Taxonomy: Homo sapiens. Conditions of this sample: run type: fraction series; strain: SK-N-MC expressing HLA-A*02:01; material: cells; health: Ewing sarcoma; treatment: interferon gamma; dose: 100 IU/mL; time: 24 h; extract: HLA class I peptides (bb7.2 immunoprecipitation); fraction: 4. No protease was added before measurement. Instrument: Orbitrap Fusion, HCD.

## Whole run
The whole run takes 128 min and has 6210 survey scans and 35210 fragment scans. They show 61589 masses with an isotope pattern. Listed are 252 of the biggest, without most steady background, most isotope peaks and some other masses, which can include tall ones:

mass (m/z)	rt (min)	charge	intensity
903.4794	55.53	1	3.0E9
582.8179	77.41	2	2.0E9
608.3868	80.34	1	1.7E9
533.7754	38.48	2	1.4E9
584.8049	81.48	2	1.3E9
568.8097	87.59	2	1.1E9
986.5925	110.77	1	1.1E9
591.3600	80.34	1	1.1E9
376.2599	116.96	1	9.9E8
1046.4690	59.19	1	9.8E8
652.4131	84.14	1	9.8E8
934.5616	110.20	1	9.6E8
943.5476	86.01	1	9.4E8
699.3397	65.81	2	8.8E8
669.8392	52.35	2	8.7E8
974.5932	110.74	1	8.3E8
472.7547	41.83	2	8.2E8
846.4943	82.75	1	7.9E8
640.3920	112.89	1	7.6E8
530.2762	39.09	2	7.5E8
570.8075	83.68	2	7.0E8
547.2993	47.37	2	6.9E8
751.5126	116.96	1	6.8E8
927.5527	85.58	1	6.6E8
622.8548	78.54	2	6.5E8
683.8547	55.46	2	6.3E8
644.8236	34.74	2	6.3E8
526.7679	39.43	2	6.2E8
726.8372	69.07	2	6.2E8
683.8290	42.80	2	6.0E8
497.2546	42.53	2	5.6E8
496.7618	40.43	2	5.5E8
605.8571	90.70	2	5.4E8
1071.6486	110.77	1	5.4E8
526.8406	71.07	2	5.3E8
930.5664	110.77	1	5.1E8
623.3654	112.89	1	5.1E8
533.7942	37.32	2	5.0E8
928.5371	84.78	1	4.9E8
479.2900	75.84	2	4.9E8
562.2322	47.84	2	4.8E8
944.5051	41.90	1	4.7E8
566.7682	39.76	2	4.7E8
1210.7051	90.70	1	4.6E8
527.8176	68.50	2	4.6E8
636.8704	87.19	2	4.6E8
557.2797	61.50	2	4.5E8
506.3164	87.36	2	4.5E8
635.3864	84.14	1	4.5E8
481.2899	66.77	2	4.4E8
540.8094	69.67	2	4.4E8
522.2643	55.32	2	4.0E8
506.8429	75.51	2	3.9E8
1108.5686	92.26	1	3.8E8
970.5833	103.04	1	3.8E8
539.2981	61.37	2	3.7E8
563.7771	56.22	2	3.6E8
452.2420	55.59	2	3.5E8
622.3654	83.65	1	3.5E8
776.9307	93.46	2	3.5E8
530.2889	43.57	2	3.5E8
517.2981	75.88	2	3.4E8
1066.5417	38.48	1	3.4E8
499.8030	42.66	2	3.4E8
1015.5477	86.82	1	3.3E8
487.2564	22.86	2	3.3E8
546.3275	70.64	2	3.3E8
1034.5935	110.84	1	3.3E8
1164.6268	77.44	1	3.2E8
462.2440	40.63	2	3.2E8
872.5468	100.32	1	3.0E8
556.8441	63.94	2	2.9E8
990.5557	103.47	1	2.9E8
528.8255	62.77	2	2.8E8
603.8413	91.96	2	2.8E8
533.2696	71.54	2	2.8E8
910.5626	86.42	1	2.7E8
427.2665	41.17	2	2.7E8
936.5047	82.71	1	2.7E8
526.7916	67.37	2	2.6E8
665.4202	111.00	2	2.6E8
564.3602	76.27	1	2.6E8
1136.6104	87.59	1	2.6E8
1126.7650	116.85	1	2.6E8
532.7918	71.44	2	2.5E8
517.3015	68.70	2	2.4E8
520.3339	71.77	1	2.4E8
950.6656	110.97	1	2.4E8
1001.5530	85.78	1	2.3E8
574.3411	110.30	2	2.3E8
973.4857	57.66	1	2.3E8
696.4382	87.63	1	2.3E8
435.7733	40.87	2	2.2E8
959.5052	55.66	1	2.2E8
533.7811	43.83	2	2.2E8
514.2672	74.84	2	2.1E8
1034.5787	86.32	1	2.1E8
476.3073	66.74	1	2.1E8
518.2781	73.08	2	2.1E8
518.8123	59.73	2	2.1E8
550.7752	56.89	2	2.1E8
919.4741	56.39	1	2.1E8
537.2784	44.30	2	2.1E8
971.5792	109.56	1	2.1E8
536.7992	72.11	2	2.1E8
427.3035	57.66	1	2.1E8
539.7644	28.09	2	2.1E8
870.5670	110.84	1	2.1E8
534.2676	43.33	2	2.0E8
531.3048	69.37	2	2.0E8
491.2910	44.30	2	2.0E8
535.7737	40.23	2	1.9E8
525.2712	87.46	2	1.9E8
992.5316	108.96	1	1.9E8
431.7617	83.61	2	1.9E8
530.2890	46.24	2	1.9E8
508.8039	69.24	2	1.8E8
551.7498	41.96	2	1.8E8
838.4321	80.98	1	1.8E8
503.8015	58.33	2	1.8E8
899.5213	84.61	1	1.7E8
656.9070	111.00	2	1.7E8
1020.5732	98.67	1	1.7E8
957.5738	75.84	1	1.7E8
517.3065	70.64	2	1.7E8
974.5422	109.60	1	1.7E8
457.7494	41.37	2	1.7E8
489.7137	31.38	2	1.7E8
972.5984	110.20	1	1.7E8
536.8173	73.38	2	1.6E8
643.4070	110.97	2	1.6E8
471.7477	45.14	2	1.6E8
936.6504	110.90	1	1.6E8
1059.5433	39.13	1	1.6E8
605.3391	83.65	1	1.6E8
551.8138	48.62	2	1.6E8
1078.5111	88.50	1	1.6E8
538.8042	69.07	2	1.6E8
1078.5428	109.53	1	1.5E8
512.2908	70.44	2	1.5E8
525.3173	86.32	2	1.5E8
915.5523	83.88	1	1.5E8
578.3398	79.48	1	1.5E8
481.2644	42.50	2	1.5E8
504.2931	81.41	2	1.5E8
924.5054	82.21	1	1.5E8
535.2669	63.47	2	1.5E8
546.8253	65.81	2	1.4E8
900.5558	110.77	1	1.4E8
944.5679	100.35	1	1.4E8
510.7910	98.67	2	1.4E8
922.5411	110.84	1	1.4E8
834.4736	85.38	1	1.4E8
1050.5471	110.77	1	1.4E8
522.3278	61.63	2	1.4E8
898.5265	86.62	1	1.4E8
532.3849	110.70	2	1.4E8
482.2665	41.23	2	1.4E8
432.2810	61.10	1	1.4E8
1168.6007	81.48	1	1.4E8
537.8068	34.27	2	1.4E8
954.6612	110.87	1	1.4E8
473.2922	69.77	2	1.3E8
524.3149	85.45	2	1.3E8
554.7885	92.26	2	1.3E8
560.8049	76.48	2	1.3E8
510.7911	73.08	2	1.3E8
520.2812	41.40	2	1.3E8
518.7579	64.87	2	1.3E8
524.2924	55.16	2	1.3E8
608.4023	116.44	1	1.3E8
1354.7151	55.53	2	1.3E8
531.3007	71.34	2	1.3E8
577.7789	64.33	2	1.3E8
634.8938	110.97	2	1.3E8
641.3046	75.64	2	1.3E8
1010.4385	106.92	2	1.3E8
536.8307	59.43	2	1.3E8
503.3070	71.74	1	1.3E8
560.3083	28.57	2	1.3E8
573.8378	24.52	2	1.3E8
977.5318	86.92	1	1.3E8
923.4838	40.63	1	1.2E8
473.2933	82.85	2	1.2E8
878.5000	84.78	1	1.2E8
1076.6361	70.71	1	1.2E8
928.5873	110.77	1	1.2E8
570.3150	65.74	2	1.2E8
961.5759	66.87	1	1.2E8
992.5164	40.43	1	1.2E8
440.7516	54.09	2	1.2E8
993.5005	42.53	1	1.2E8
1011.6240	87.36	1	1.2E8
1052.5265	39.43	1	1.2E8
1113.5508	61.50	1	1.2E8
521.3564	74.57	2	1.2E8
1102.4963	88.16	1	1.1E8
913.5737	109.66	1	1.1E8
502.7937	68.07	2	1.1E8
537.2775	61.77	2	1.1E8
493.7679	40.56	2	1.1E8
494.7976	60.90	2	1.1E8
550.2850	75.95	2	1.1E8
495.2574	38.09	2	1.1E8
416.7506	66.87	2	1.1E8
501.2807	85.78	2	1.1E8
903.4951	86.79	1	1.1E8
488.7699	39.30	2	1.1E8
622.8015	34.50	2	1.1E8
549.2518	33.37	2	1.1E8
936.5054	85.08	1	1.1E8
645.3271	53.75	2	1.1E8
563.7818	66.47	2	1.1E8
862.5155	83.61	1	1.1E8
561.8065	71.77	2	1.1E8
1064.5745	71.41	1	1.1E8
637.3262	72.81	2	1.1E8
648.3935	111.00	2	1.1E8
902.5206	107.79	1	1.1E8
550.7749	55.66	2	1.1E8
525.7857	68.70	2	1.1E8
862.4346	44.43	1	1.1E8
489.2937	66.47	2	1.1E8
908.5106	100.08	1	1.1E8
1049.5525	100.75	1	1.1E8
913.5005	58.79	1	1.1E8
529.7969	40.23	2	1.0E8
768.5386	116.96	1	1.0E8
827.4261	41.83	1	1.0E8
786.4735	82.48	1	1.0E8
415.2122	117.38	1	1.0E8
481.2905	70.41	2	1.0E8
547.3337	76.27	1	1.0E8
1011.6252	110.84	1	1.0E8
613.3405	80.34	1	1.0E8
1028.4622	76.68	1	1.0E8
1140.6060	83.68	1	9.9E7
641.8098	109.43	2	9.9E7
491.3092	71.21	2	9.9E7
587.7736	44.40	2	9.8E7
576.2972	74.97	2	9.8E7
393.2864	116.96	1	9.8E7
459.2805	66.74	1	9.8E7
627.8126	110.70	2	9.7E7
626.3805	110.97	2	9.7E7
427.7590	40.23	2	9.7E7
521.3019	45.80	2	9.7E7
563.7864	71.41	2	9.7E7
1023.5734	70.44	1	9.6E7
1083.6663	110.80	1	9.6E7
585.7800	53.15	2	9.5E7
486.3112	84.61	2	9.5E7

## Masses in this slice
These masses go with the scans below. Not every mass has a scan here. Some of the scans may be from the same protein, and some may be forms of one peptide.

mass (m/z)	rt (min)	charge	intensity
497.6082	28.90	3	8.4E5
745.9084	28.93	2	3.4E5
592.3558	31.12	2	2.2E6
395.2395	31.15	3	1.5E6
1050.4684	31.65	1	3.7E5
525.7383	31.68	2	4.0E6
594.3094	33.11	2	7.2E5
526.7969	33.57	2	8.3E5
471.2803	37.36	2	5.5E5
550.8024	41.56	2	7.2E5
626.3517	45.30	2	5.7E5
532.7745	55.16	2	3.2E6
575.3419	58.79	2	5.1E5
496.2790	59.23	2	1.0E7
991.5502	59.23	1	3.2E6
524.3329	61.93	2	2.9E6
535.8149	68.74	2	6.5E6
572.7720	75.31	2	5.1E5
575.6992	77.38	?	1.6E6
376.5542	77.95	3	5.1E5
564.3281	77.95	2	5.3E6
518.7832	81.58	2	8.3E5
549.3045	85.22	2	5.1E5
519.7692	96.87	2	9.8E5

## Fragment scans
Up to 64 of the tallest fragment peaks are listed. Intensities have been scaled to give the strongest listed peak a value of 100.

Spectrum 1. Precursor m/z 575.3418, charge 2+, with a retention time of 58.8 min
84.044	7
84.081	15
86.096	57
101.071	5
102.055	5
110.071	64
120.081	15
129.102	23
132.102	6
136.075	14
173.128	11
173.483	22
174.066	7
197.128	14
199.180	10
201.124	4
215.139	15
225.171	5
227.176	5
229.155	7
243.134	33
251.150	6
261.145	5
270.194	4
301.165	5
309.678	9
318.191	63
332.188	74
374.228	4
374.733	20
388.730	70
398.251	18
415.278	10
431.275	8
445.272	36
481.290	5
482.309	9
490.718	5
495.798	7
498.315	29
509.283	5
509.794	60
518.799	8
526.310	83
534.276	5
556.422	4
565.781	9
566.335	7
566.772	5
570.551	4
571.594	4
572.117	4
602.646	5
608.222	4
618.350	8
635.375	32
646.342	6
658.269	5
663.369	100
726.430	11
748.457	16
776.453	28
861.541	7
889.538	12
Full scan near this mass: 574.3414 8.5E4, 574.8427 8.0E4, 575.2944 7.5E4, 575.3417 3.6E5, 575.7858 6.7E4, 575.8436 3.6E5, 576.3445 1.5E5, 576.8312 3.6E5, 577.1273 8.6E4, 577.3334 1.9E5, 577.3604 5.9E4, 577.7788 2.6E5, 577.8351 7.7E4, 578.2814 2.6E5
Ions assigned:
* 132.102 = y1+ +I
* 261.145 = y2+ +E
* 374.228 = y3+ +L
* 270.194 = b2+ +RL
* 398.251 = b3+ +Q
* 526.310 = b4+ +Q
* 663.369 = b5+ +H
* 332.188 = b5++
* 776.453 = b6+ +L
* 388.730 = b6++
* 889.538 = b7+ +L
* 445.272 = b7++
* 509.794 = b8++ +E
* 243.134 = y2-H2O+
* 509.283 = b4-NH3+
* 646.342 = b5-NH3+
* 498.315 = a4+
* 635.375 = a5+
* 748.457 = a6+
* 861.541 = a7+
* 566.335 = parent-H2O++
* 199.180 = internal-LL-CO
* 227.176 = internal-LL
* 251.150 = internal-HL
* 84.044 = immonium E-H2O
* 86.096 = immonium L/I
* 101.071 = immonium Q
* 102.055 = immonium E
* 110.071 = immonium H
Likeliest peptide: RLQQHLLEI (0.99)

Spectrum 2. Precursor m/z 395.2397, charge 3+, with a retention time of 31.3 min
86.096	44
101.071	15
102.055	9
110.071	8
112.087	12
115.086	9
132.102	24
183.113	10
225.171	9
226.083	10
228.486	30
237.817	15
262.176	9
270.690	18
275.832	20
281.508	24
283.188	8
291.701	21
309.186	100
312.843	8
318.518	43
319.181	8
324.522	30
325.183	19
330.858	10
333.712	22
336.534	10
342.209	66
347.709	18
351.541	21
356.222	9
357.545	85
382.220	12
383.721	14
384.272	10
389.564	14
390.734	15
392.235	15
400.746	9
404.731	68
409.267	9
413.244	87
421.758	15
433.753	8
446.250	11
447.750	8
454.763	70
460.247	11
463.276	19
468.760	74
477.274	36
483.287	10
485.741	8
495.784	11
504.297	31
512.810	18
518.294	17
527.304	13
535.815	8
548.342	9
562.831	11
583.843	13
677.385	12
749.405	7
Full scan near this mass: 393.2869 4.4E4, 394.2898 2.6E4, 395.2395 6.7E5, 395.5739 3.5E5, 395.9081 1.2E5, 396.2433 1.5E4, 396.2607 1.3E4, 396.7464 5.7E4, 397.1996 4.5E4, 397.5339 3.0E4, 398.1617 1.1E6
Ions assigned:
* 132.102 = y1+ +L
* 291.701 = b4++
* 356.222 = b5++ +E
* 413.244 = b6++ +N
* 477.274 = b7++ +Q
* 409.267 = b3-NH3+
* 283.188 = b4-NH3++
* 347.709 = b5-NH3++
* 404.731 = b6-NH3++
* 468.760 = b7-NH3++
* 518.294 = b8-NH3++
* 389.564 = parent-NH3+++
* 86.096 = immonium L/I
* 101.071 = immonium Q
* 102.055 = immonium E
* 112.087 = immonium R-NH3
Likeliest peptide: RLRRENQVL (0.99)

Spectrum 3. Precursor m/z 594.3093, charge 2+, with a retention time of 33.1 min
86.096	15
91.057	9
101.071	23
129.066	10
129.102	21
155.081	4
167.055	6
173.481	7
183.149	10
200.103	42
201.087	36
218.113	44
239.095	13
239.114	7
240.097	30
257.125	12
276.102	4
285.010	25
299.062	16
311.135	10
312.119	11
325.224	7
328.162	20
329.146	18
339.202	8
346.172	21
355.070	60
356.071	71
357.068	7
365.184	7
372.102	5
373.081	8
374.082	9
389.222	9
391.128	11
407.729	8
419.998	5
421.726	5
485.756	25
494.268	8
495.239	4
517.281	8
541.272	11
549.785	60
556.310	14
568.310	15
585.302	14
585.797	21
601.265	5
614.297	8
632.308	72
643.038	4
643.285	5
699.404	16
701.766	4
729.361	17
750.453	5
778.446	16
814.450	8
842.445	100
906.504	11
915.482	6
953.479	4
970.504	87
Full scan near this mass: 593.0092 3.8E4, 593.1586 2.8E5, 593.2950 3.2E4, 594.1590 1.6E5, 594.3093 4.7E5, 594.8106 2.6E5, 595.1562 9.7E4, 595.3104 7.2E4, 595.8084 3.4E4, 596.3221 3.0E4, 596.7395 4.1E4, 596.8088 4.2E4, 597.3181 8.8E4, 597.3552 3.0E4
Ions assigned:
* 218.113 = y2+ +QA
* 346.172 = y3+ +Q
* 556.310 = y5+ +PI
* 389.222 = b3+ +KIM(ox)
* 517.281 = b4+ +Q
* 632.308 = b5+ +D
* 729.361 = b6+ +P
* 365.184 = b6++
* 842.445 = b7+ +I
* 421.726 = b7++
* 970.504 = b8+ +Q
* 485.756 = b8++
* 549.785 = b9++ +Q
* 200.103 = y2-H2O+
* 201.087 = y2-NH3+
* 328.162 = y3-H2O+
* 329.146 = y3-NH3+
* 325.224 = b3-CH4SO+
* 568.310 = b5-CH4SO+
* 614.297 = b5-H2O+
* 778.446 = b7-CH4SO+
* 906.504 = b8-CH4SO+
* 953.479 = b8-NH3+
* 541.272 = b9-NH3++
* 814.450 = a7+
* 585.302 = parent-H2O++
* 585.797 = parent-NH3++
* 257.125 = internal-QQ
* 276.102 = internal-M(ox)Q
* 339.202 = internal-PIQ
* 391.128 = internal-M(ox)QD
* 86.096 = immonium L/I
* 101.071 = immonium Q
Likeliest peptide: KIM(ox)QDPIQQA (0.99)

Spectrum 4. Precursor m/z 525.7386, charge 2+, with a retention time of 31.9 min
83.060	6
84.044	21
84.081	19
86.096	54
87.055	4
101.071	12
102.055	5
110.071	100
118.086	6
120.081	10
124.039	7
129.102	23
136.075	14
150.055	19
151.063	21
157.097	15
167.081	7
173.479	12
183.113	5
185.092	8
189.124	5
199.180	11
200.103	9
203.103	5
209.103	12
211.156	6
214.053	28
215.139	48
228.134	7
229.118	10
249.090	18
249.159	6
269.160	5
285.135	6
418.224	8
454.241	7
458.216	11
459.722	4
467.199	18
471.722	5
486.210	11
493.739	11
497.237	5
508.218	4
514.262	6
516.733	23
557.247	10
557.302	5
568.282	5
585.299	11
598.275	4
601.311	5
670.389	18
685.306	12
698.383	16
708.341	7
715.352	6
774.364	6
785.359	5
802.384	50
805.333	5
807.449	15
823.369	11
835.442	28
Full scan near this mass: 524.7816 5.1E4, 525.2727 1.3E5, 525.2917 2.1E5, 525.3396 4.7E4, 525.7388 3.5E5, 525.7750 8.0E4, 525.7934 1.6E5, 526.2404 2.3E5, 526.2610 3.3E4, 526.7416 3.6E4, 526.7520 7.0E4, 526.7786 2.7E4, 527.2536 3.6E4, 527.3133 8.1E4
Ions assigned:
* 118.086 = y1+ +V
* 454.241 = y4+ +HAQ
* 601.311 = y5+ +F
* 715.352 = y6+ +N
* 802.384 = y7+ +S
* 249.090 = b2+ +TM(ox)
* 805.333 = b7+
* 467.199 = b8++ +Q
* 228.134 = y2-H2O+
* 229.118 = y2-NH3+
* 785.359 = y7-NH3+
* 185.092 = b2-CH4SO+
* 493.739 = parent-CH4SO++
* 516.733 = parent-H2O++
* 486.210 = internal-SNFH
* 84.044 = immonium Q-NH3
* 87.055 = immonium N
* 101.071 = immonium Q
* 110.071 = immonium H
* 120.081 = immonium F
Likeliest peptide: TM(ox)SNFHAQV (0.99)

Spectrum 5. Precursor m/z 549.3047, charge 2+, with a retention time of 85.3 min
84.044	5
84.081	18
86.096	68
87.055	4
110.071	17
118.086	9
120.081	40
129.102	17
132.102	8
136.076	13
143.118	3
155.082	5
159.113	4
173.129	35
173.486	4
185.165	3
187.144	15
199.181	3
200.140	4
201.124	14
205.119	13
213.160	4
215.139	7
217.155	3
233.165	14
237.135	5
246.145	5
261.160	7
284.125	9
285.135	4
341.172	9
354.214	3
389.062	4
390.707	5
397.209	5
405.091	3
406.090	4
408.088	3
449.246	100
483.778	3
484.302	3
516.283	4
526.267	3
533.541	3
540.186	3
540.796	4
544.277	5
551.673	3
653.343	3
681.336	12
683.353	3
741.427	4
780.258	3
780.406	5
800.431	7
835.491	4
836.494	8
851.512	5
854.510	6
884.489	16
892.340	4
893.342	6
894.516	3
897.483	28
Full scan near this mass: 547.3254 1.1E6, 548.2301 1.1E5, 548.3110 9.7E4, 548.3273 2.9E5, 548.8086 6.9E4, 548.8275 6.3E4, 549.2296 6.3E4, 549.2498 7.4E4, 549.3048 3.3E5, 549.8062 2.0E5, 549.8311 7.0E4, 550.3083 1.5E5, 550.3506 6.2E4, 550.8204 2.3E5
Ions assigned:
* 118.086 = y1+ +V
* 217.155 = y2+ +V
* 354.214 = y3+ +H
* 800.431 = y7+
* 897.483 = y8+ +P
* 449.246 = y8++
* 201.124 = b2+ +SL
* 173.129 = a2+
* 540.796 = parent-NH3++
* 155.082 = internal-PG
* 233.165 = internal-LF-CO
* 237.135 = internal-HV
* 261.160 = internal-LF
* 284.125 = internal-PGE
* 285.135 = internal-FH
* 397.209 = internal-LPGE
* 544.277 = internal-PGELF
* 681.336 = internal-PGELFH
* 84.044 = immonium E-H2O
* 86.096 = immonium L/I
* 110.071 = immonium H
* 120.081 = immonium F
Likeliest peptide: SLPGELFHVV (0.98)

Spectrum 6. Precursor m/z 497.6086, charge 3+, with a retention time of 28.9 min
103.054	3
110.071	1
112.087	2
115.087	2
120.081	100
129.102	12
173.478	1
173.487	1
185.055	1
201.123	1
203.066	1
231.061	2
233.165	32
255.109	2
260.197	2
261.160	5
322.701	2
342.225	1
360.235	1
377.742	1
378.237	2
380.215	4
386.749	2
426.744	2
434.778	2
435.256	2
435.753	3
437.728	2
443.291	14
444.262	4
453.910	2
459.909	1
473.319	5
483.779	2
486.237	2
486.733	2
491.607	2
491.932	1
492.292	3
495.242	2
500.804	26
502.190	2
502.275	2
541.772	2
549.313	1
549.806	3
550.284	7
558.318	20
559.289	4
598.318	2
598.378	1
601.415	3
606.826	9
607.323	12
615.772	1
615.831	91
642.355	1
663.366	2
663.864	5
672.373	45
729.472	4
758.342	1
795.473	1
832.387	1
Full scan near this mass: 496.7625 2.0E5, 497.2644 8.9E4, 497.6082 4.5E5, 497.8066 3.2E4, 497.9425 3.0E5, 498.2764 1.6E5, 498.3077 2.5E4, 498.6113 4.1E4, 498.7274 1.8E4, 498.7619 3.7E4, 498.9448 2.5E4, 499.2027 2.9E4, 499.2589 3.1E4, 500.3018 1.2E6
Ions assigned:
* 260.197 = y2+ +KL
* 473.319 = y4+ +GR
* 601.415 = y5+ +K
* 729.472 = y6+ +Q
* 443.291 = y7++ +R
* 500.804 = y8++ +D
* 558.318 = y9++ +D
* 615.831 = y10++ +D
* 672.373 = y11++ +L
* 261.160 = b2+ +FL
* 434.778 = y7-NH3++
* 492.292 = y8-NH3++
* 549.313 = y9-H2O++
* 549.806 = y9-NH3++
* 606.826 = y10-H2O++
* 607.323 = y10-NH3++
* 663.366 = y11-H2O++
* 663.864 = y11-NH3++
* 233.165 = a2+
* 491.607 = parent-H2O+++
* 491.932 = parent-NH3+++
* 203.066 = internal-DD-CO
* 231.061 = internal-DD
* 342.225 = internal-KGR
* 502.190 = internal-DDDR
* 112.087 = immonium R-NH3
* 120.081 = immonium F
Likeliest peptide: FLDDDRQKGRKL (0.99)

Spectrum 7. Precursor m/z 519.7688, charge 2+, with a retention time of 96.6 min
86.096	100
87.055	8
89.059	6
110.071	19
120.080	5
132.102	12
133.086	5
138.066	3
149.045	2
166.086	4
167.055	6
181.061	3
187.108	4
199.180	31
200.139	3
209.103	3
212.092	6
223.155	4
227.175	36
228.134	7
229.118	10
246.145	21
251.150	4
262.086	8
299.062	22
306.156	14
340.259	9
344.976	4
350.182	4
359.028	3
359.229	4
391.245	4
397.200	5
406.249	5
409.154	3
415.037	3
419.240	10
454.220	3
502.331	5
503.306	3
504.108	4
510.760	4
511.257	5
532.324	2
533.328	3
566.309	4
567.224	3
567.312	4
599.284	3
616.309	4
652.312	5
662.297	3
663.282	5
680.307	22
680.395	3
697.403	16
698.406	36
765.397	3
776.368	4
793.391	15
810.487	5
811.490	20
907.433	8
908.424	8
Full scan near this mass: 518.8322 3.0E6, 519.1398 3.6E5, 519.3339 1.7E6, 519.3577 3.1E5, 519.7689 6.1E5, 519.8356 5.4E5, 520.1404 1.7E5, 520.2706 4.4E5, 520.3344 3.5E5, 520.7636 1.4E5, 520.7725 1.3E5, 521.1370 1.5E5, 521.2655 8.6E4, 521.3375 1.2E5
Ions assigned:
* 132.102 = y1+ +L
* 246.145 = y2+ +N
* 359.229 = y3+ +I
* 262.086 = b2+ +NM(ox)
* 409.154 = b3+ +F
* 567.224 = b5+ +TG
* 680.307 = b6+ +L
* 793.391 = b7+ +I
* 907.433 = b8+ +N
* 228.134 = y2-H2O+
* 229.118 = y2-NH3+
* 616.309 = b6-CH4SO+
* 662.297 = b6-H2O+
* 663.282 = b6-NH3+
* 776.368 = b7-NH3+
* 87.055 = a1+
* 652.312 = a6+
* 765.397 = a7+
* 510.760 = parent-H2O++
* 511.257 = parent-NH3++
* 86.096 = immonium L/I
* 120.080 = immonium F
Likeliest peptide: NM(ox)FTGLINL (0.99)

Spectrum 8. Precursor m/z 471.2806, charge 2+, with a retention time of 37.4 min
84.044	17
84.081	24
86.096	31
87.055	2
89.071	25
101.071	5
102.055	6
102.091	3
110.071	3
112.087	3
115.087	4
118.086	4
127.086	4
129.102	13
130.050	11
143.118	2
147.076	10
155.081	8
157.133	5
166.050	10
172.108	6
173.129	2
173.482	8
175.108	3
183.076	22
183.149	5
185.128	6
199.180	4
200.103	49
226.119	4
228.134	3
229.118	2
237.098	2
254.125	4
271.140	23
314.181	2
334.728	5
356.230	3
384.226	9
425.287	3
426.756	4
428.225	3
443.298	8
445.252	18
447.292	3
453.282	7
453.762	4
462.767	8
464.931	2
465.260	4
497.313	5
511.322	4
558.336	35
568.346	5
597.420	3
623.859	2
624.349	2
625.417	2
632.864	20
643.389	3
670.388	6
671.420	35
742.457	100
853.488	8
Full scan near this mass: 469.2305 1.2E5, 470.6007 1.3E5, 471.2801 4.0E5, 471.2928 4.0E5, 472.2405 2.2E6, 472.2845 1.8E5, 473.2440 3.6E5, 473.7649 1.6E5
Ions assigned:
* 118.086 = y1+ +V
* 175.108 = y2+ +G
* 445.252 = y4+ +NR
* 558.336 = y5+ +I
* 671.420 = y6+ +L
* 742.457 = y7+ +A
* 200.103 = b2+ +AQ
* 271.140 = b3+ +A
* 384.226 = b4+ +L
* 497.313 = b5+ +I
* 314.181 = y3-NH3+
* 428.225 = y4-NH3+
* 853.488 = y8-NH3+
* 183.076 = b2-NH3+
* 172.108 = a2+
* 356.230 = a4+
* 462.767 = parent-NH3++
* 157.133 = internal-AL-CO
* 185.128 = internal-AL
* 228.134 = internal-IN
* 84.044 = immonium Q-NH3
* 86.096 = immonium L/I
* 87.055 = immonium N
* 101.071 = immonium Q
* 112.087 = immonium R-NH3
Likeliest peptide: AQALINRGV (0.99)

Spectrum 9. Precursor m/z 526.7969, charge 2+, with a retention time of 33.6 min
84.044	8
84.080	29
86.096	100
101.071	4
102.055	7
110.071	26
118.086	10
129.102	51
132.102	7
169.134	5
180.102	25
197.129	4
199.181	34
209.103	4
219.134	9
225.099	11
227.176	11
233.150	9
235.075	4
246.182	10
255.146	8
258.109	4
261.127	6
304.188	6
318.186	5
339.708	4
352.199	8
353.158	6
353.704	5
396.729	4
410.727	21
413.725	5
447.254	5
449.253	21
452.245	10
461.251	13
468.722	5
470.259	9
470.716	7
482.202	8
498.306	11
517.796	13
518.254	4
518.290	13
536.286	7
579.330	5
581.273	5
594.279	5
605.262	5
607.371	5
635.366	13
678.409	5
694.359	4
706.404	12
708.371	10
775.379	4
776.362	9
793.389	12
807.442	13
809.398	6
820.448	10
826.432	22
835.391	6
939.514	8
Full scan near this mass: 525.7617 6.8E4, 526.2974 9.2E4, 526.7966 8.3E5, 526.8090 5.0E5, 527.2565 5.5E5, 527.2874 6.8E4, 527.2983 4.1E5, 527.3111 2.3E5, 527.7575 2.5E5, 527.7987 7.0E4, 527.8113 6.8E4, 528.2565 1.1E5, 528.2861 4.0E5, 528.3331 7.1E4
Ions assigned:
* 132.102 = y1+ +I
* 233.150 = y2+ +T
* 939.514 = y8+
* 470.259 = y8++
* 227.176 = b2+ +LL
* 498.306 = b4+ +DR
* 635.366 = b5+ +H
* 318.186 = b5++
* 706.404 = b6+ +A
* 353.704 = b6++
* 820.448 = b7+ +N
* 410.727 = b7++
* 461.251 = b8++ +T
* 694.359 = y6-NH3+
* 809.398 = y7-NH3+
* 452.245 = b8-H2O++
* 199.181 = a2+
* 607.371 = a5+
* 678.409 = a6+
* 517.796 = parent-H2O++
* 518.290 = parent-NH3++
* 209.103 = internal-HA
* 86.096 = immonium L/I
* 110.071 = immonium H
Likeliest peptide: LLDRHANTI (0.99)
Looks chimeric with: LM(ox)QESPPHV [z=2] - y1+ 118.086, y2+ 255.146, b2+ 261.127, y3+ 352.199, y4+ 449.253, y5+ 536.286, b5+ 605.262, y7+ 793.389

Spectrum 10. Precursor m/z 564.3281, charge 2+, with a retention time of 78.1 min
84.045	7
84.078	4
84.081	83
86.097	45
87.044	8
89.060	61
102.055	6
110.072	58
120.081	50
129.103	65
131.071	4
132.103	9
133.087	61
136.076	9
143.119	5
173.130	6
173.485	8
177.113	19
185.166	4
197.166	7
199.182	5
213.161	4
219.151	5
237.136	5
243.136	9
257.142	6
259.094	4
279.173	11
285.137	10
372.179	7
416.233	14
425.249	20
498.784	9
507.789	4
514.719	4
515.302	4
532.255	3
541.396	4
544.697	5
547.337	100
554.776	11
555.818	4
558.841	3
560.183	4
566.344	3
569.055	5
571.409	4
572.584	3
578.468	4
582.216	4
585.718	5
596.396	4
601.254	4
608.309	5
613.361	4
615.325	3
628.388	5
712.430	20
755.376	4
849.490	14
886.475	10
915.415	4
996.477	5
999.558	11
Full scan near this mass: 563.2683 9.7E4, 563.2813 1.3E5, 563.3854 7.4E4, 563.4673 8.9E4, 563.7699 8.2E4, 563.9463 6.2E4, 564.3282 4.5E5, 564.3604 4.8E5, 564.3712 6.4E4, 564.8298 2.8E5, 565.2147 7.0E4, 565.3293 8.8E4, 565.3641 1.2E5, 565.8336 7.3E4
Ions assigned:
* 132.103 = y1+ +L
* 279.173 = y2+ +F
* 416.233 = y3+ +H
* 515.302 = y4+ +V
* 628.388 = y5+ +L
* 886.475 = y7+ +EE
* 999.558 = y8+ +L
* 613.361 = b5+
* 712.430 = b6+ +V
* 849.490 = b7+ +H
* 425.249 = b7++
* 498.784 = b8++ +F
* 555.818 = parent-NH3++
* 372.179 = internal-LEE
* 84.045 = immonium E-H2O
* 84.081 = immonium K-NH3
* 86.097 = immonium L/I
* 102.055 = immonium E
* 110.072 = immonium H
* 120.081 = immonium F
Likeliest peptide: KLEELVHFL (0.99)

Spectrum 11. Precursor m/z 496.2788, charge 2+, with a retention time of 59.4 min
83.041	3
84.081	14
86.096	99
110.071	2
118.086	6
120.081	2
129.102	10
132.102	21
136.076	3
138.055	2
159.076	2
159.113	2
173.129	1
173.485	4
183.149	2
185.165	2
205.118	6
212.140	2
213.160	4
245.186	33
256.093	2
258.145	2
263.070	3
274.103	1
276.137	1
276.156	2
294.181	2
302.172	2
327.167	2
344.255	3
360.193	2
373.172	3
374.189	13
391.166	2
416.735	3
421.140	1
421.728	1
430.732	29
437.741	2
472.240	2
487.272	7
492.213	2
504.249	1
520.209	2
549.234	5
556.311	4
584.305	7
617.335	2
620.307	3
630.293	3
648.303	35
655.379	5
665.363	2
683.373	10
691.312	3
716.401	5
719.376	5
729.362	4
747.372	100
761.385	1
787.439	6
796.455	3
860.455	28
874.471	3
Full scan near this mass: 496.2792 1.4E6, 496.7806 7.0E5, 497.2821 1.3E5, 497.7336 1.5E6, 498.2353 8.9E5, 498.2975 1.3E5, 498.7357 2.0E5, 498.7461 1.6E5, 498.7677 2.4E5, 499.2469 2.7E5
Ions assigned:
* 132.102 = y1+ +L
* 245.186 = y2+ +L
* 344.255 = y3+ +V
* 276.137 = b2+ +KM(ox)
* 391.166 = b3+ +D
* 492.213 = b4+ +T
* 549.234 = b5+ +G
* 648.303 = b6+ +V
* 747.372 = b7+ +V
* 374.189 = b7++
* 860.455 = b8+ +L
* 430.732 = b8++
* 212.140 = b2-CH4SO+
* 327.167 = b3-CH4SO+
* 584.305 = b6-CH4SO+
* 630.293 = b6-H2O+
* 683.373 = b7-CH4SO+
* 729.362 = b7-H2O+
* 796.455 = b8-CH4SO+
* 421.728 = b8-H2O++
* 620.307 = a6+
* 719.376 = a7+
* 487.272 = parent-H2O++
* 159.076 = internal-TG
* 185.165 = internal-VL-CO
* 213.160 = internal-VL
* 256.093 = internal-DTG-H2O
* 258.145 = internal-TGV
* 263.070 = internal-M(ox)D
* 274.103 = internal-DTG
* 373.172 = internal-DTGV
* 421.140 = internal-M(ox)DTG
* 84.081 = immonium K-NH3
* 86.096 = immonium L/I
Likeliest peptide: KM(ox)DTGVVLL (0.99)

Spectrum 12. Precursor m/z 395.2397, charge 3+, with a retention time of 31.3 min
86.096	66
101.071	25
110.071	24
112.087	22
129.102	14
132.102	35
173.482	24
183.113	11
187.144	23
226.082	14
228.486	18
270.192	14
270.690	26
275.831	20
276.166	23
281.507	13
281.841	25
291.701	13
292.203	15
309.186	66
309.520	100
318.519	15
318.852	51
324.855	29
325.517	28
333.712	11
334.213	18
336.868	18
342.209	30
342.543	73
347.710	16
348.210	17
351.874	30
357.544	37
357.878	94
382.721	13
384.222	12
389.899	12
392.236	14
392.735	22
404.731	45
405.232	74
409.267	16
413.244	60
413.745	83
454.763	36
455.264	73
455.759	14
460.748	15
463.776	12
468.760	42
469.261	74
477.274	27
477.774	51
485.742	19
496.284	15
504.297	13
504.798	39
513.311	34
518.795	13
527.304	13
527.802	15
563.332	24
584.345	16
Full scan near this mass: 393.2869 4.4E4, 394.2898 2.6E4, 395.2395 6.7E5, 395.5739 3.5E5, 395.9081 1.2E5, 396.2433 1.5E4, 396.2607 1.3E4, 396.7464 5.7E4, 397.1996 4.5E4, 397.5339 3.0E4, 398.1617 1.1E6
The same precursor as scan 2 and at about the same time. The peaks in common include scan 2's b4++, b6++, b7++ and y1+.
Ions assigned:
* 132.102 = y1+ +L
* 270.192 = b2+ +RL
* 291.701 = b4++ +RR
* 413.244 = b6++ +EN
* 477.274 = b7++ +Q
* 455.264 = y4-H2O+
* 409.267 = b3-NH3+
* 347.710 = b5-NH3++
* 404.731 = b6-NH3++
* 468.760 = b7-NH3++
* 86.096 = immonium L/I
* 101.071 = immonium Q
* 112.087 = immonium R-NH3
Likeliest peptide: RLRRENQVL (0.99)

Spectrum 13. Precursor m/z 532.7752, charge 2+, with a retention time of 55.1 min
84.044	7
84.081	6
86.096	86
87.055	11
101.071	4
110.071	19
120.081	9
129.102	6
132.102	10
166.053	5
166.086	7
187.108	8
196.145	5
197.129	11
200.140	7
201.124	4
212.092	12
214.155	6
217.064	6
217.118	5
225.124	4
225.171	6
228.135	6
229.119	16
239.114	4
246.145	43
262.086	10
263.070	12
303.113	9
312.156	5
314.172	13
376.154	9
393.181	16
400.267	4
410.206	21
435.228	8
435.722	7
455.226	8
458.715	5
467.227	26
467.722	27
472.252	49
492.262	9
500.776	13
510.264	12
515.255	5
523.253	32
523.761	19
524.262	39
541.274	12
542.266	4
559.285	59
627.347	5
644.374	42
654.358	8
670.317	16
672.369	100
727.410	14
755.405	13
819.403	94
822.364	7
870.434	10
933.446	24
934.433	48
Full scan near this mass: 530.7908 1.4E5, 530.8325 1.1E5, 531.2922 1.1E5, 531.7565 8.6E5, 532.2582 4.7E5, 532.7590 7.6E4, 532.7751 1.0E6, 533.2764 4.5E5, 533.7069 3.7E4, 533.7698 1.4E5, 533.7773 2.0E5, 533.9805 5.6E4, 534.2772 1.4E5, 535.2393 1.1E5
Ions assigned:
* 132.102 = y1+ +L
* 246.145 = y2+ +N
* 393.181 = y3+ +M(ox)
* 472.252 = b4+
* 559.285 = b5+ +S
* 672.369 = b6+ +I
* 819.403 = b7+ +M(ox)
* 410.206 = b7++
* 933.446 = b8+ +N
* 467.227 = b8++
* 228.135 = y2-H2O+
* 229.119 = y2-NH3+
* 376.154 = y3-NH3+
* 455.226 = b4-NH3+
* 541.274 = b5-H2O+
* 654.358 = b6-H2O+
* 755.405 = b7-CH4SO+
* 458.715 = b8-NH3++
* 644.374 = a6+
* 500.776 = parent-CH4SO++
* 524.262 = parent-NH3++
* 201.124 = internal-LS
* 262.086 = internal-M(ox)N
* 86.096 = immonium L/I
* 87.055 = immonium N
Likeliest peptide: RLSDSIM(ox)NL (0.99)

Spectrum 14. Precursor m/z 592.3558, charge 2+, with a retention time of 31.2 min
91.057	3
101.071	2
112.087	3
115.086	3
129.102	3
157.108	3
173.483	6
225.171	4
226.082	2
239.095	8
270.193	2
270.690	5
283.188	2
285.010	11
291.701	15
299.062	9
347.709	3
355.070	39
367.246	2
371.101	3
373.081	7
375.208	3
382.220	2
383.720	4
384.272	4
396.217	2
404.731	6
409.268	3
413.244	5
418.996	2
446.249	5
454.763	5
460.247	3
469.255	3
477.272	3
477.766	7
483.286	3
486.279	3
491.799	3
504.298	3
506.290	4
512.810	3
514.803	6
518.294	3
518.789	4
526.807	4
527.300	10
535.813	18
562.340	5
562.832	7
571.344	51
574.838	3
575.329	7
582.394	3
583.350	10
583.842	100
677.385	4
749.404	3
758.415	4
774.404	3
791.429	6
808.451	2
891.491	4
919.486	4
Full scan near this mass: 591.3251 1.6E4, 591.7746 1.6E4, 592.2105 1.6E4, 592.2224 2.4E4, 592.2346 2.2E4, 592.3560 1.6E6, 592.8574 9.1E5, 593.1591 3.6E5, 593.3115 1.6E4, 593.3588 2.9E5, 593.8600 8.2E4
The same neutral mass as scan 2, at another charge and at about the same time. The peaks in common include scan 2's b4++, b6++ and b7++.
Ions assigned:
* 758.415 = y6+
* 270.193 = b2+ +RL
* 582.394 = b4+ +RR
* 291.701 = b4++
* 413.244 = b6++ +EN
* 477.272 = b7++ +Q
* 526.807 = b8++ +V
* 409.268 = b3-NH3+
* 283.188 = b4-NH3++
* 347.709 = b5-NH3++
* 808.451 = b6-NH3+
* 404.731 = b6-NH3++
* 518.294 = b8-NH3++
* 583.350 = parent-H2O++
* 583.842 = parent-NH3++
* 101.071 = immonium Q
* 112.087 = immonium R-NH3
Likeliest peptide: RLRRENQVL (0.99)

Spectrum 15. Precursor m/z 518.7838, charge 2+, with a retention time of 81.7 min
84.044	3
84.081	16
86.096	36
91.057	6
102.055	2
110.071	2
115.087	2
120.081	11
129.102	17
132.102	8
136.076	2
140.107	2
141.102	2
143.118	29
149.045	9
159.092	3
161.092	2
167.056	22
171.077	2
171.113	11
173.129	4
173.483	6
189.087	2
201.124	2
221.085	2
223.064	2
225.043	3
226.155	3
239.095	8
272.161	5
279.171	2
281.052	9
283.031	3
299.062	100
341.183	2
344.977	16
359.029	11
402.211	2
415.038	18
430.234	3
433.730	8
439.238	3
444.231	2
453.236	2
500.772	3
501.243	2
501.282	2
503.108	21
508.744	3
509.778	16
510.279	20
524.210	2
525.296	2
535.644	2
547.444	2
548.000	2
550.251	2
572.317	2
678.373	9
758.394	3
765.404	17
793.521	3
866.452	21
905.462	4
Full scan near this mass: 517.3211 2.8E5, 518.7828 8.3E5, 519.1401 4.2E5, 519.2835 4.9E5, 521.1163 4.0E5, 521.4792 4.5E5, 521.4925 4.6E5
Ions assigned:
* 132.102 = y1+ +L
* 279.171 = y2+ +F
* 678.373 = y5+ +GRW
* 765.404 = y6+ +S
* 866.452 = y7+ +T
* 433.730 = y7++
* 171.113 = b2+ +GL
* 272.161 = b3+ +T
* 572.317 = b6+ +SGR
* 758.394 = b7+ +W
* 905.462 = b8+ +F
* 453.236 = b8++
* 341.183 = b4-H2O+
* 444.231 = b8-H2O++
* 143.118 = a2+
* 509.778 = parent-H2O++
* 402.211 = internal-TSGR
* 86.096 = immonium L/I
* 120.081 = immonium F
* 159.092 = immonium W
* 510.279 = parent-H2O++ isotope
Likeliest peptide: GLTSGRWFL (0.99)

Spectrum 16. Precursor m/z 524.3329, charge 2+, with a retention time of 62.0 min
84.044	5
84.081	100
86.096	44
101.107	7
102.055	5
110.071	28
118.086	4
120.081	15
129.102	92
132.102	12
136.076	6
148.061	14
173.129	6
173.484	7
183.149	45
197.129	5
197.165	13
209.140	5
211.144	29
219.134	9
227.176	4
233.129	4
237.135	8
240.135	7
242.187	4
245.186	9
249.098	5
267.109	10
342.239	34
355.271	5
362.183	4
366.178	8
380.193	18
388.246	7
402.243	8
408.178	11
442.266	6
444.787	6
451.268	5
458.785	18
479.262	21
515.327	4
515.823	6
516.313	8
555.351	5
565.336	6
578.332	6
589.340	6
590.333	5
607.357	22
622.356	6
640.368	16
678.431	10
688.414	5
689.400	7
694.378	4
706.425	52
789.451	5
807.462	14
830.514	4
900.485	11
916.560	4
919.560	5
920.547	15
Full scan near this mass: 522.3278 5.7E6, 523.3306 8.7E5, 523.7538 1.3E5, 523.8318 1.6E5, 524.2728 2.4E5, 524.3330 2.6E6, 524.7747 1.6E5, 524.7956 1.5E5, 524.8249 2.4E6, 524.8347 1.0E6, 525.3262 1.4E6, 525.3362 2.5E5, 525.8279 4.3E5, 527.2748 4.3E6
Ions assigned:
* 132.102 = y1+ +L
* 245.186 = y2+ +L
* 342.239 = y3+ +P
* 919.560 = y8+
* 607.357 = b5+
* 706.425 = b6+ +V
* 402.243 = b7++ +P
* 916.560 = b8+ +L
* 458.785 = b8++
* 227.176 = y2-H2O+
* 211.144 = b2-NH3+
* 590.333 = b5-NH3+
* 688.414 = b6-H2O+
* 689.400 = b6-NH3+
* 101.107 = a1+
* 678.431 = a6+
* 515.327 = parent-H2O++
* 515.823 = parent-NH3++
* 362.183 = internal-LEH-H2O
* 366.178 = internal-EHV
* 380.193 = internal-LEH
* 479.262 = internal-VLEH
* 84.044 = immonium E-H2O
* 84.081 = immonium K-NH3
* 86.096 = immonium L/I
* 102.055 = immonium E
* 110.071 = immonium H
Likeliest peptide: KVLEHVPLL (0.99)
Looks chimeric with: KLLEKAFSI [z=2] - y2+ 219.134, b2+ 242.187, b3+ 355.271, y5+ 565.336, y6+ 694.378, y7+ 807.462, b7+ 830.514, y8+ 920.547

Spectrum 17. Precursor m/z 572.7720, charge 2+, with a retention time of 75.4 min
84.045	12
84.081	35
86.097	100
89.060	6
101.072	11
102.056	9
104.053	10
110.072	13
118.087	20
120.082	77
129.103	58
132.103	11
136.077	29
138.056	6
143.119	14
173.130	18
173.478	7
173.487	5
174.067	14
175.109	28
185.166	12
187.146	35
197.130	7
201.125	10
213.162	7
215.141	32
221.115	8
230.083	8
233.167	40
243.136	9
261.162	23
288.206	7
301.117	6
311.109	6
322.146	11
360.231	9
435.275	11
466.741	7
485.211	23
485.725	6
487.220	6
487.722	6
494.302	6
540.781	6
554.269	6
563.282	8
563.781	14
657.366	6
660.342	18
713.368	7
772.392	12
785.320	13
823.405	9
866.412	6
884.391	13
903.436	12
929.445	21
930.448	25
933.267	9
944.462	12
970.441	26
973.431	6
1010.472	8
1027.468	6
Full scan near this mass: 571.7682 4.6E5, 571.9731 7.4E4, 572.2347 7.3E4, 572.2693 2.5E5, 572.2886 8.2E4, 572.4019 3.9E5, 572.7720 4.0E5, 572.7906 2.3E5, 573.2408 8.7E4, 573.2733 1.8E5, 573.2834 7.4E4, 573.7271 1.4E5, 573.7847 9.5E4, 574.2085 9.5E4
Ions assigned:
* 118.087 = y1+ +V
* 175.109 = y2+ +G
* 322.146 = y3+ +M(ox)
* 485.211 = y4+ +Y
* 785.320 = y7+ +DGQ
* 884.391 = y8+ +V
* 261.162 = b2+ +FI
* 360.231 = b3+ +V
* 660.342 = b6+ +DGQ
* 823.405 = b7+ +Y
* 970.441 = b8+ +M(ox)
* 1027.468 = b9+ +G
* 233.167 = a2+
* 185.166 = internal-IV-CO
* 213.162 = internal-IV
* 301.117 = internal-DGQ
* 311.109 = internal-YM(ox)
* 84.045 = immonium Q-NH3
* 86.097 = immonium L/I
* 101.072 = immonium Q
* 104.053 = immonium M
* 120.082 = immonium F
* 136.077 = immonium Y
Likeliest peptide: FIVDGQYM(ox)GV (0.99)

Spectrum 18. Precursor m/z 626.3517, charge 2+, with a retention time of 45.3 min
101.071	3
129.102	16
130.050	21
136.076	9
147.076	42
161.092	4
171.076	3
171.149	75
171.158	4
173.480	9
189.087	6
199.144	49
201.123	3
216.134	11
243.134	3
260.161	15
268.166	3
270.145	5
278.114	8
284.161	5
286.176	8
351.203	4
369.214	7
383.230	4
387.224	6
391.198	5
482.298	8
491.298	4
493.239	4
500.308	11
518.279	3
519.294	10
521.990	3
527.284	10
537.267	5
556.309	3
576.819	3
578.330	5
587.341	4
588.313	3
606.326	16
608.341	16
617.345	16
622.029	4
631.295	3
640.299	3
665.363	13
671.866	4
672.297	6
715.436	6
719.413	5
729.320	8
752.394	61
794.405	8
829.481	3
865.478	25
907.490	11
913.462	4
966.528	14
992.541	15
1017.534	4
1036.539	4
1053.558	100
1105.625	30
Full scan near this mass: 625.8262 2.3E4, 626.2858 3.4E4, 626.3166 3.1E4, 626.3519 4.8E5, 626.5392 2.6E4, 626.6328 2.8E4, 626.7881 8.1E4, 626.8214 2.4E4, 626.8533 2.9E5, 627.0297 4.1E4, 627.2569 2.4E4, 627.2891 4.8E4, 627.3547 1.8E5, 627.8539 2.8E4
Ions assigned:
* 147.076 = y1+ +Q
* 260.161 = y2+ +L
* 537.267 = y5+ +GGY
* 665.363 = y6+ +K
* 752.394 = y7+ +S
* 865.478 = y8+ +I
* 966.528 = y9+ +T
* 1053.558 = y10+ +S
* 527.284 = y10++
* 576.819 = y11++ +V
* 199.144 = b2+ +VV
* 286.176 = b3+ +S
* 387.224 = b4+ +T
* 500.308 = b5+ +I
* 587.341 = b6+ +S
* 715.436 = b7+ +K
* 829.481 = b9+ +GG
* 992.541 = b10+ +Y
* 1105.625 = b11+ +L
* 130.050 = y1-NH3+
* 243.134 = y2-NH3+
* 1036.539 = y10-NH3+
* 518.279 = y10-H2O++
* 268.166 = b3-H2O+
* 369.214 = b4-H2O+
* 482.298 = b5-H2O+
* 171.149 = a2+
* 617.345 = parent-H2O++
* 161.092 = internal-ST-CO
* 171.076 = internal-ST-H2O
* 189.087 = internal-ST
* 201.123 = internal-IS
* 216.134 = internal-SK
* 278.114 = internal-GGY
* 391.198 = internal-GGYL
* 101.071 = immonium Q
* 136.076 = immonium Y
Likeliest peptide: VVSTISKGGYLQ (0.99)

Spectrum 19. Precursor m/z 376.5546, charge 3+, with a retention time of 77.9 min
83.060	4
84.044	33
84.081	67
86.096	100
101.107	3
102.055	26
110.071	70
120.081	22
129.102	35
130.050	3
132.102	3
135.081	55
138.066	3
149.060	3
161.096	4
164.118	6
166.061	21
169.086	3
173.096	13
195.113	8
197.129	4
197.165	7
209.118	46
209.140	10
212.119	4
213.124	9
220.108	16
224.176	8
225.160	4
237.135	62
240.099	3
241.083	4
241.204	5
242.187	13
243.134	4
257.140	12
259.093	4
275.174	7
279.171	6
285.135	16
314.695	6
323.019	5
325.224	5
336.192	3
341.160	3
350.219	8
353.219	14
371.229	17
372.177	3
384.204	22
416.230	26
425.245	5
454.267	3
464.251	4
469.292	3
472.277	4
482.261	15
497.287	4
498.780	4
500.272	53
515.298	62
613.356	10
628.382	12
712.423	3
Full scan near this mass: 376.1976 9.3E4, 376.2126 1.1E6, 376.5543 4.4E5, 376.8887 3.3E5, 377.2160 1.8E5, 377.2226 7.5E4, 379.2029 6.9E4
The same neutral mass as scan 10, in a different charge state and at about the same time. Shared peaks include scan 10's b6+, b7++, b8++, y1+, y2+, y3+, y4+ and y5+.
Ions assigned:
* 132.102 = y1+ +L
* 279.171 = y2+ +F
* 416.230 = y3+ +H
* 515.298 = y4+ +V
* 628.382 = y5+ +L
* 314.695 = y5++
* 242.187 = b2+ +KL
* 371.229 = b3+ +E
* 500.272 = b4+ +E
* 613.356 = b5+ +L
* 712.423 = b6+ +V
* 425.245 = b7++ +H
* 498.780 = b8++ +F
* 497.287 = y4-H2O+
* 224.176 = b2-H2O+
* 225.160 = b2-NH3+
* 353.219 = b3-H2O+
* 482.261 = b4-H2O+
* 101.107 = a1+
* 472.277 = a4+
* 209.140 = internal-VH-CO
* 237.135 = internal-VH
* 241.083 = internal-EE-H2O
* 243.134 = internal-LE
* 257.140 = internal-HF-CO
* 259.093 = internal-EE
* 285.135 = internal-HF
* 350.219 = internal-LVH
* 372.177 = internal-LEE
* 384.204 = internal-VHF
* 84.044 = immonium E-H2O
* 84.081 = immonium K-NH3
* 86.096 = immonium L/I
* 102.055 = immonium E
* 110.071 = immonium H
* 120.081 = immonium F
Likeliest peptide: KLEELVHFL (0.99)

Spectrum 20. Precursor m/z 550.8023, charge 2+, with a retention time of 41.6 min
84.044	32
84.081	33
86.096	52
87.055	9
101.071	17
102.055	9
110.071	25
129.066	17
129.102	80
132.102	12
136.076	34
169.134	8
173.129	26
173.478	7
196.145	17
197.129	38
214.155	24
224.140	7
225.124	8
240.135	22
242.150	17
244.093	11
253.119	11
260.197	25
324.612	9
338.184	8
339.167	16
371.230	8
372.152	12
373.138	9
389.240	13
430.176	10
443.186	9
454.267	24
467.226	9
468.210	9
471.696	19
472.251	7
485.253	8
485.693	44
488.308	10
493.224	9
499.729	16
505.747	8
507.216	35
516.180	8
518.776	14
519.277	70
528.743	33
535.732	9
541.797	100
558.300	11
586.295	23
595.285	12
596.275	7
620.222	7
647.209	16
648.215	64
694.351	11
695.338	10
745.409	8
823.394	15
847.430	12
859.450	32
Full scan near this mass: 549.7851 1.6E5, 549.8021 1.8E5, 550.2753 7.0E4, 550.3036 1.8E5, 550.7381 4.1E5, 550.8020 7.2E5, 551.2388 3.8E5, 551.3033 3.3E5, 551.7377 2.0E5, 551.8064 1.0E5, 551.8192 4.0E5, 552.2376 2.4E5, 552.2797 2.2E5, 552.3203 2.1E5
Ions assigned:
* 132.102 = y1+ +L
* 260.197 = y2+ +K
* 389.240 = y3+ +E
* 488.308 = y4+ +V
* 745.409 = y6+ +EQ
* 859.450 = y7+ +N
* 242.150 = b2+ +QI
* 485.253 = b8++
* 371.230 = y3-H2O+
* 224.140 = b2-H2O+
* 225.124 = b2-NH3+
* 338.184 = b3-H2O+
* 339.167 = b3-NH3+
* 467.226 = b4-H2O+
* 468.210 = b4-NH3+
* 595.285 = b5-H2O+
* 694.351 = b6-H2O+
* 695.338 = b6-NH3+
* 823.394 = b7-H2O+
* 101.071 = a1+
* 214.155 = a2+
* 541.797 = parent-H2O++
* 372.152 = internal-NEQ
* 84.044 = immonium E-H2O
* 84.081 = immonium K-NH3
* 86.096 = immonium L/I
* 87.055 = immonium N
* 102.055 = immonium E
Likeliest peptide: QINEQVEKL (0.99)

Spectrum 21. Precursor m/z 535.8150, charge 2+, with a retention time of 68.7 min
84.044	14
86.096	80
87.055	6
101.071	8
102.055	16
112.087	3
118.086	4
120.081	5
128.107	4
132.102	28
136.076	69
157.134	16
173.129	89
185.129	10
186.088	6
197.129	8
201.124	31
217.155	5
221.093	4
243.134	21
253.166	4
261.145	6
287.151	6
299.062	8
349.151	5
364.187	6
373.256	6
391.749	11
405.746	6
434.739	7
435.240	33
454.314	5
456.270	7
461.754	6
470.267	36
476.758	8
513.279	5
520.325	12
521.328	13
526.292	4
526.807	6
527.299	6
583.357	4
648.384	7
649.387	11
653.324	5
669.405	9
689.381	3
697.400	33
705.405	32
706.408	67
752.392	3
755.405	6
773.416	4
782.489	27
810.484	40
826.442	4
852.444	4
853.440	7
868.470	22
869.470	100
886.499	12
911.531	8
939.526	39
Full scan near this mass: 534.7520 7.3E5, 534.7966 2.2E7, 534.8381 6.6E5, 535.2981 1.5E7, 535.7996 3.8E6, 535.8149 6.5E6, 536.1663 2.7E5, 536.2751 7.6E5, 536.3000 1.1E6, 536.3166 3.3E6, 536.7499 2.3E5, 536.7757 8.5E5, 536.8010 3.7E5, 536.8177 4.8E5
Ions assigned:
* 132.102 = y1+ +L
* 261.145 = y2+ +E
* 773.416 = y6+
* 886.499 = y7+ +L
* 185.129 = b2+ +AL
* 454.314 = b4+ +LR
* 583.357 = b5+ +E
* 697.400 = b6+ +N
* 810.484 = b7+ +L
* 405.746 = b7++
* 939.526 = b8+ +E
* 470.267 = b8++
* 243.134 = y2-H2O+
* 755.405 = y6-H2O+
* 869.470 = y7-NH3+
* 435.240 = y7-NH3++
* 461.754 = b8-NH3++
* 157.134 = a2+
* 669.405 = a6+
* 782.489 = a7+
* 911.531 = a8+
* 526.807 = parent-H2O++
* 527.299 = parent-NH3++
* 513.279 = internal-LREN
* 84.044 = immonium E-H2O
* 86.096 = immonium L/I
* 87.055 = immonium N
* 102.055 = immonium E
* 112.087 = immonium R-NH3
Likeliest peptide: ALLRENLEL (0.99)
Looks chimeric with: SLYGQFRVV [z=2] - y1+ 118.086, b2+ 201.124, y2+ 217.155, b3+ 364.187, y3+ 373.256, y4+ 520.325, y5+ 648.384, y6+ 705.405, y7+ 868.470

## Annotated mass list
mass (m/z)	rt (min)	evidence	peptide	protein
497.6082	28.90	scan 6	FLDDDRQKGRKL	CCDC85C
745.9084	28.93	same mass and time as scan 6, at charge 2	FLDDDRQKGRKL	CCDC85C
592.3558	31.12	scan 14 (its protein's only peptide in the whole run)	RLRRENQVL	BST2 (rests on one peptide)
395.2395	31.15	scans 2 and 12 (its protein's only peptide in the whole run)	RLRRENQVL	BST2 (rests on one peptide)
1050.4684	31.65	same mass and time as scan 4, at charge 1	TM(ox)SNFHAQV	RSBN1L
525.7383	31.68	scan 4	TM(ox)SNFHAQV	RSBN1L
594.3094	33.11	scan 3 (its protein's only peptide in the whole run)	KIM(ox)QDPIQQA	CALCRL (rests on one peptide)
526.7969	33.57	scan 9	LLDRHANTI	USP47
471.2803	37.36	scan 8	AQALINRGV	NOP2
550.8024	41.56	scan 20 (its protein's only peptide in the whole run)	QINEQVEKL	PEX14 (rests on one peptide)
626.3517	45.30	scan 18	VVSTISKGGYLQ	SLC7A11
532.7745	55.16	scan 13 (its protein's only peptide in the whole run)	RLSDSIM(ox)NL	NRIP1 (rests on one peptide)
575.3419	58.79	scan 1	RLQQHLLEI	CCDC85C
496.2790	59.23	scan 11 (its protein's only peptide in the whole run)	KM(ox)DTGVVLL	CCDC144A (or a close relative) (rests on one peptide)
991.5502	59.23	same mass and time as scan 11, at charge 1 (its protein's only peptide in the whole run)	KM(ox)DTGVVLL	CCDC144A (or a close relative) (rests on one peptide)
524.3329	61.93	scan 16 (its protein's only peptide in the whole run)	KVLEHVPLL	SMIM11 (rests on one peptide)
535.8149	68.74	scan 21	ALLRENLEL	CCDC85C
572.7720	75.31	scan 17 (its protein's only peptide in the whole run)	FIVDGQYM(ox)GV	SPSB1 (rests on one peptide)
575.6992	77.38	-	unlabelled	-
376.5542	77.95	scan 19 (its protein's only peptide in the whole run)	KLEELVHFL	IRAG1 (rests on one peptide)
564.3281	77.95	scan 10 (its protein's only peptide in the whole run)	KLEELVHFL	IRAG1 (rests on one peptide)
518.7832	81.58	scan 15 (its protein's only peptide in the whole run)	GLTSGRWFL	ARHGEF39 (rests on one peptide)
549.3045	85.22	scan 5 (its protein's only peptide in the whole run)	SLPGELFHVV	SAMTOR (rests on one peptide)
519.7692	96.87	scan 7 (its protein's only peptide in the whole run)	NM(ox)FTGLINL	TLR3 (rests on one peptide)

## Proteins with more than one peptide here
- Scans 1, 6 and 21: 3 peptides of Coiled-coil domain-containing protein 85C (CCDC85C, A6NKD9). These scans cover residues 59-67, 90-101 and 136-144 of its 419 residues.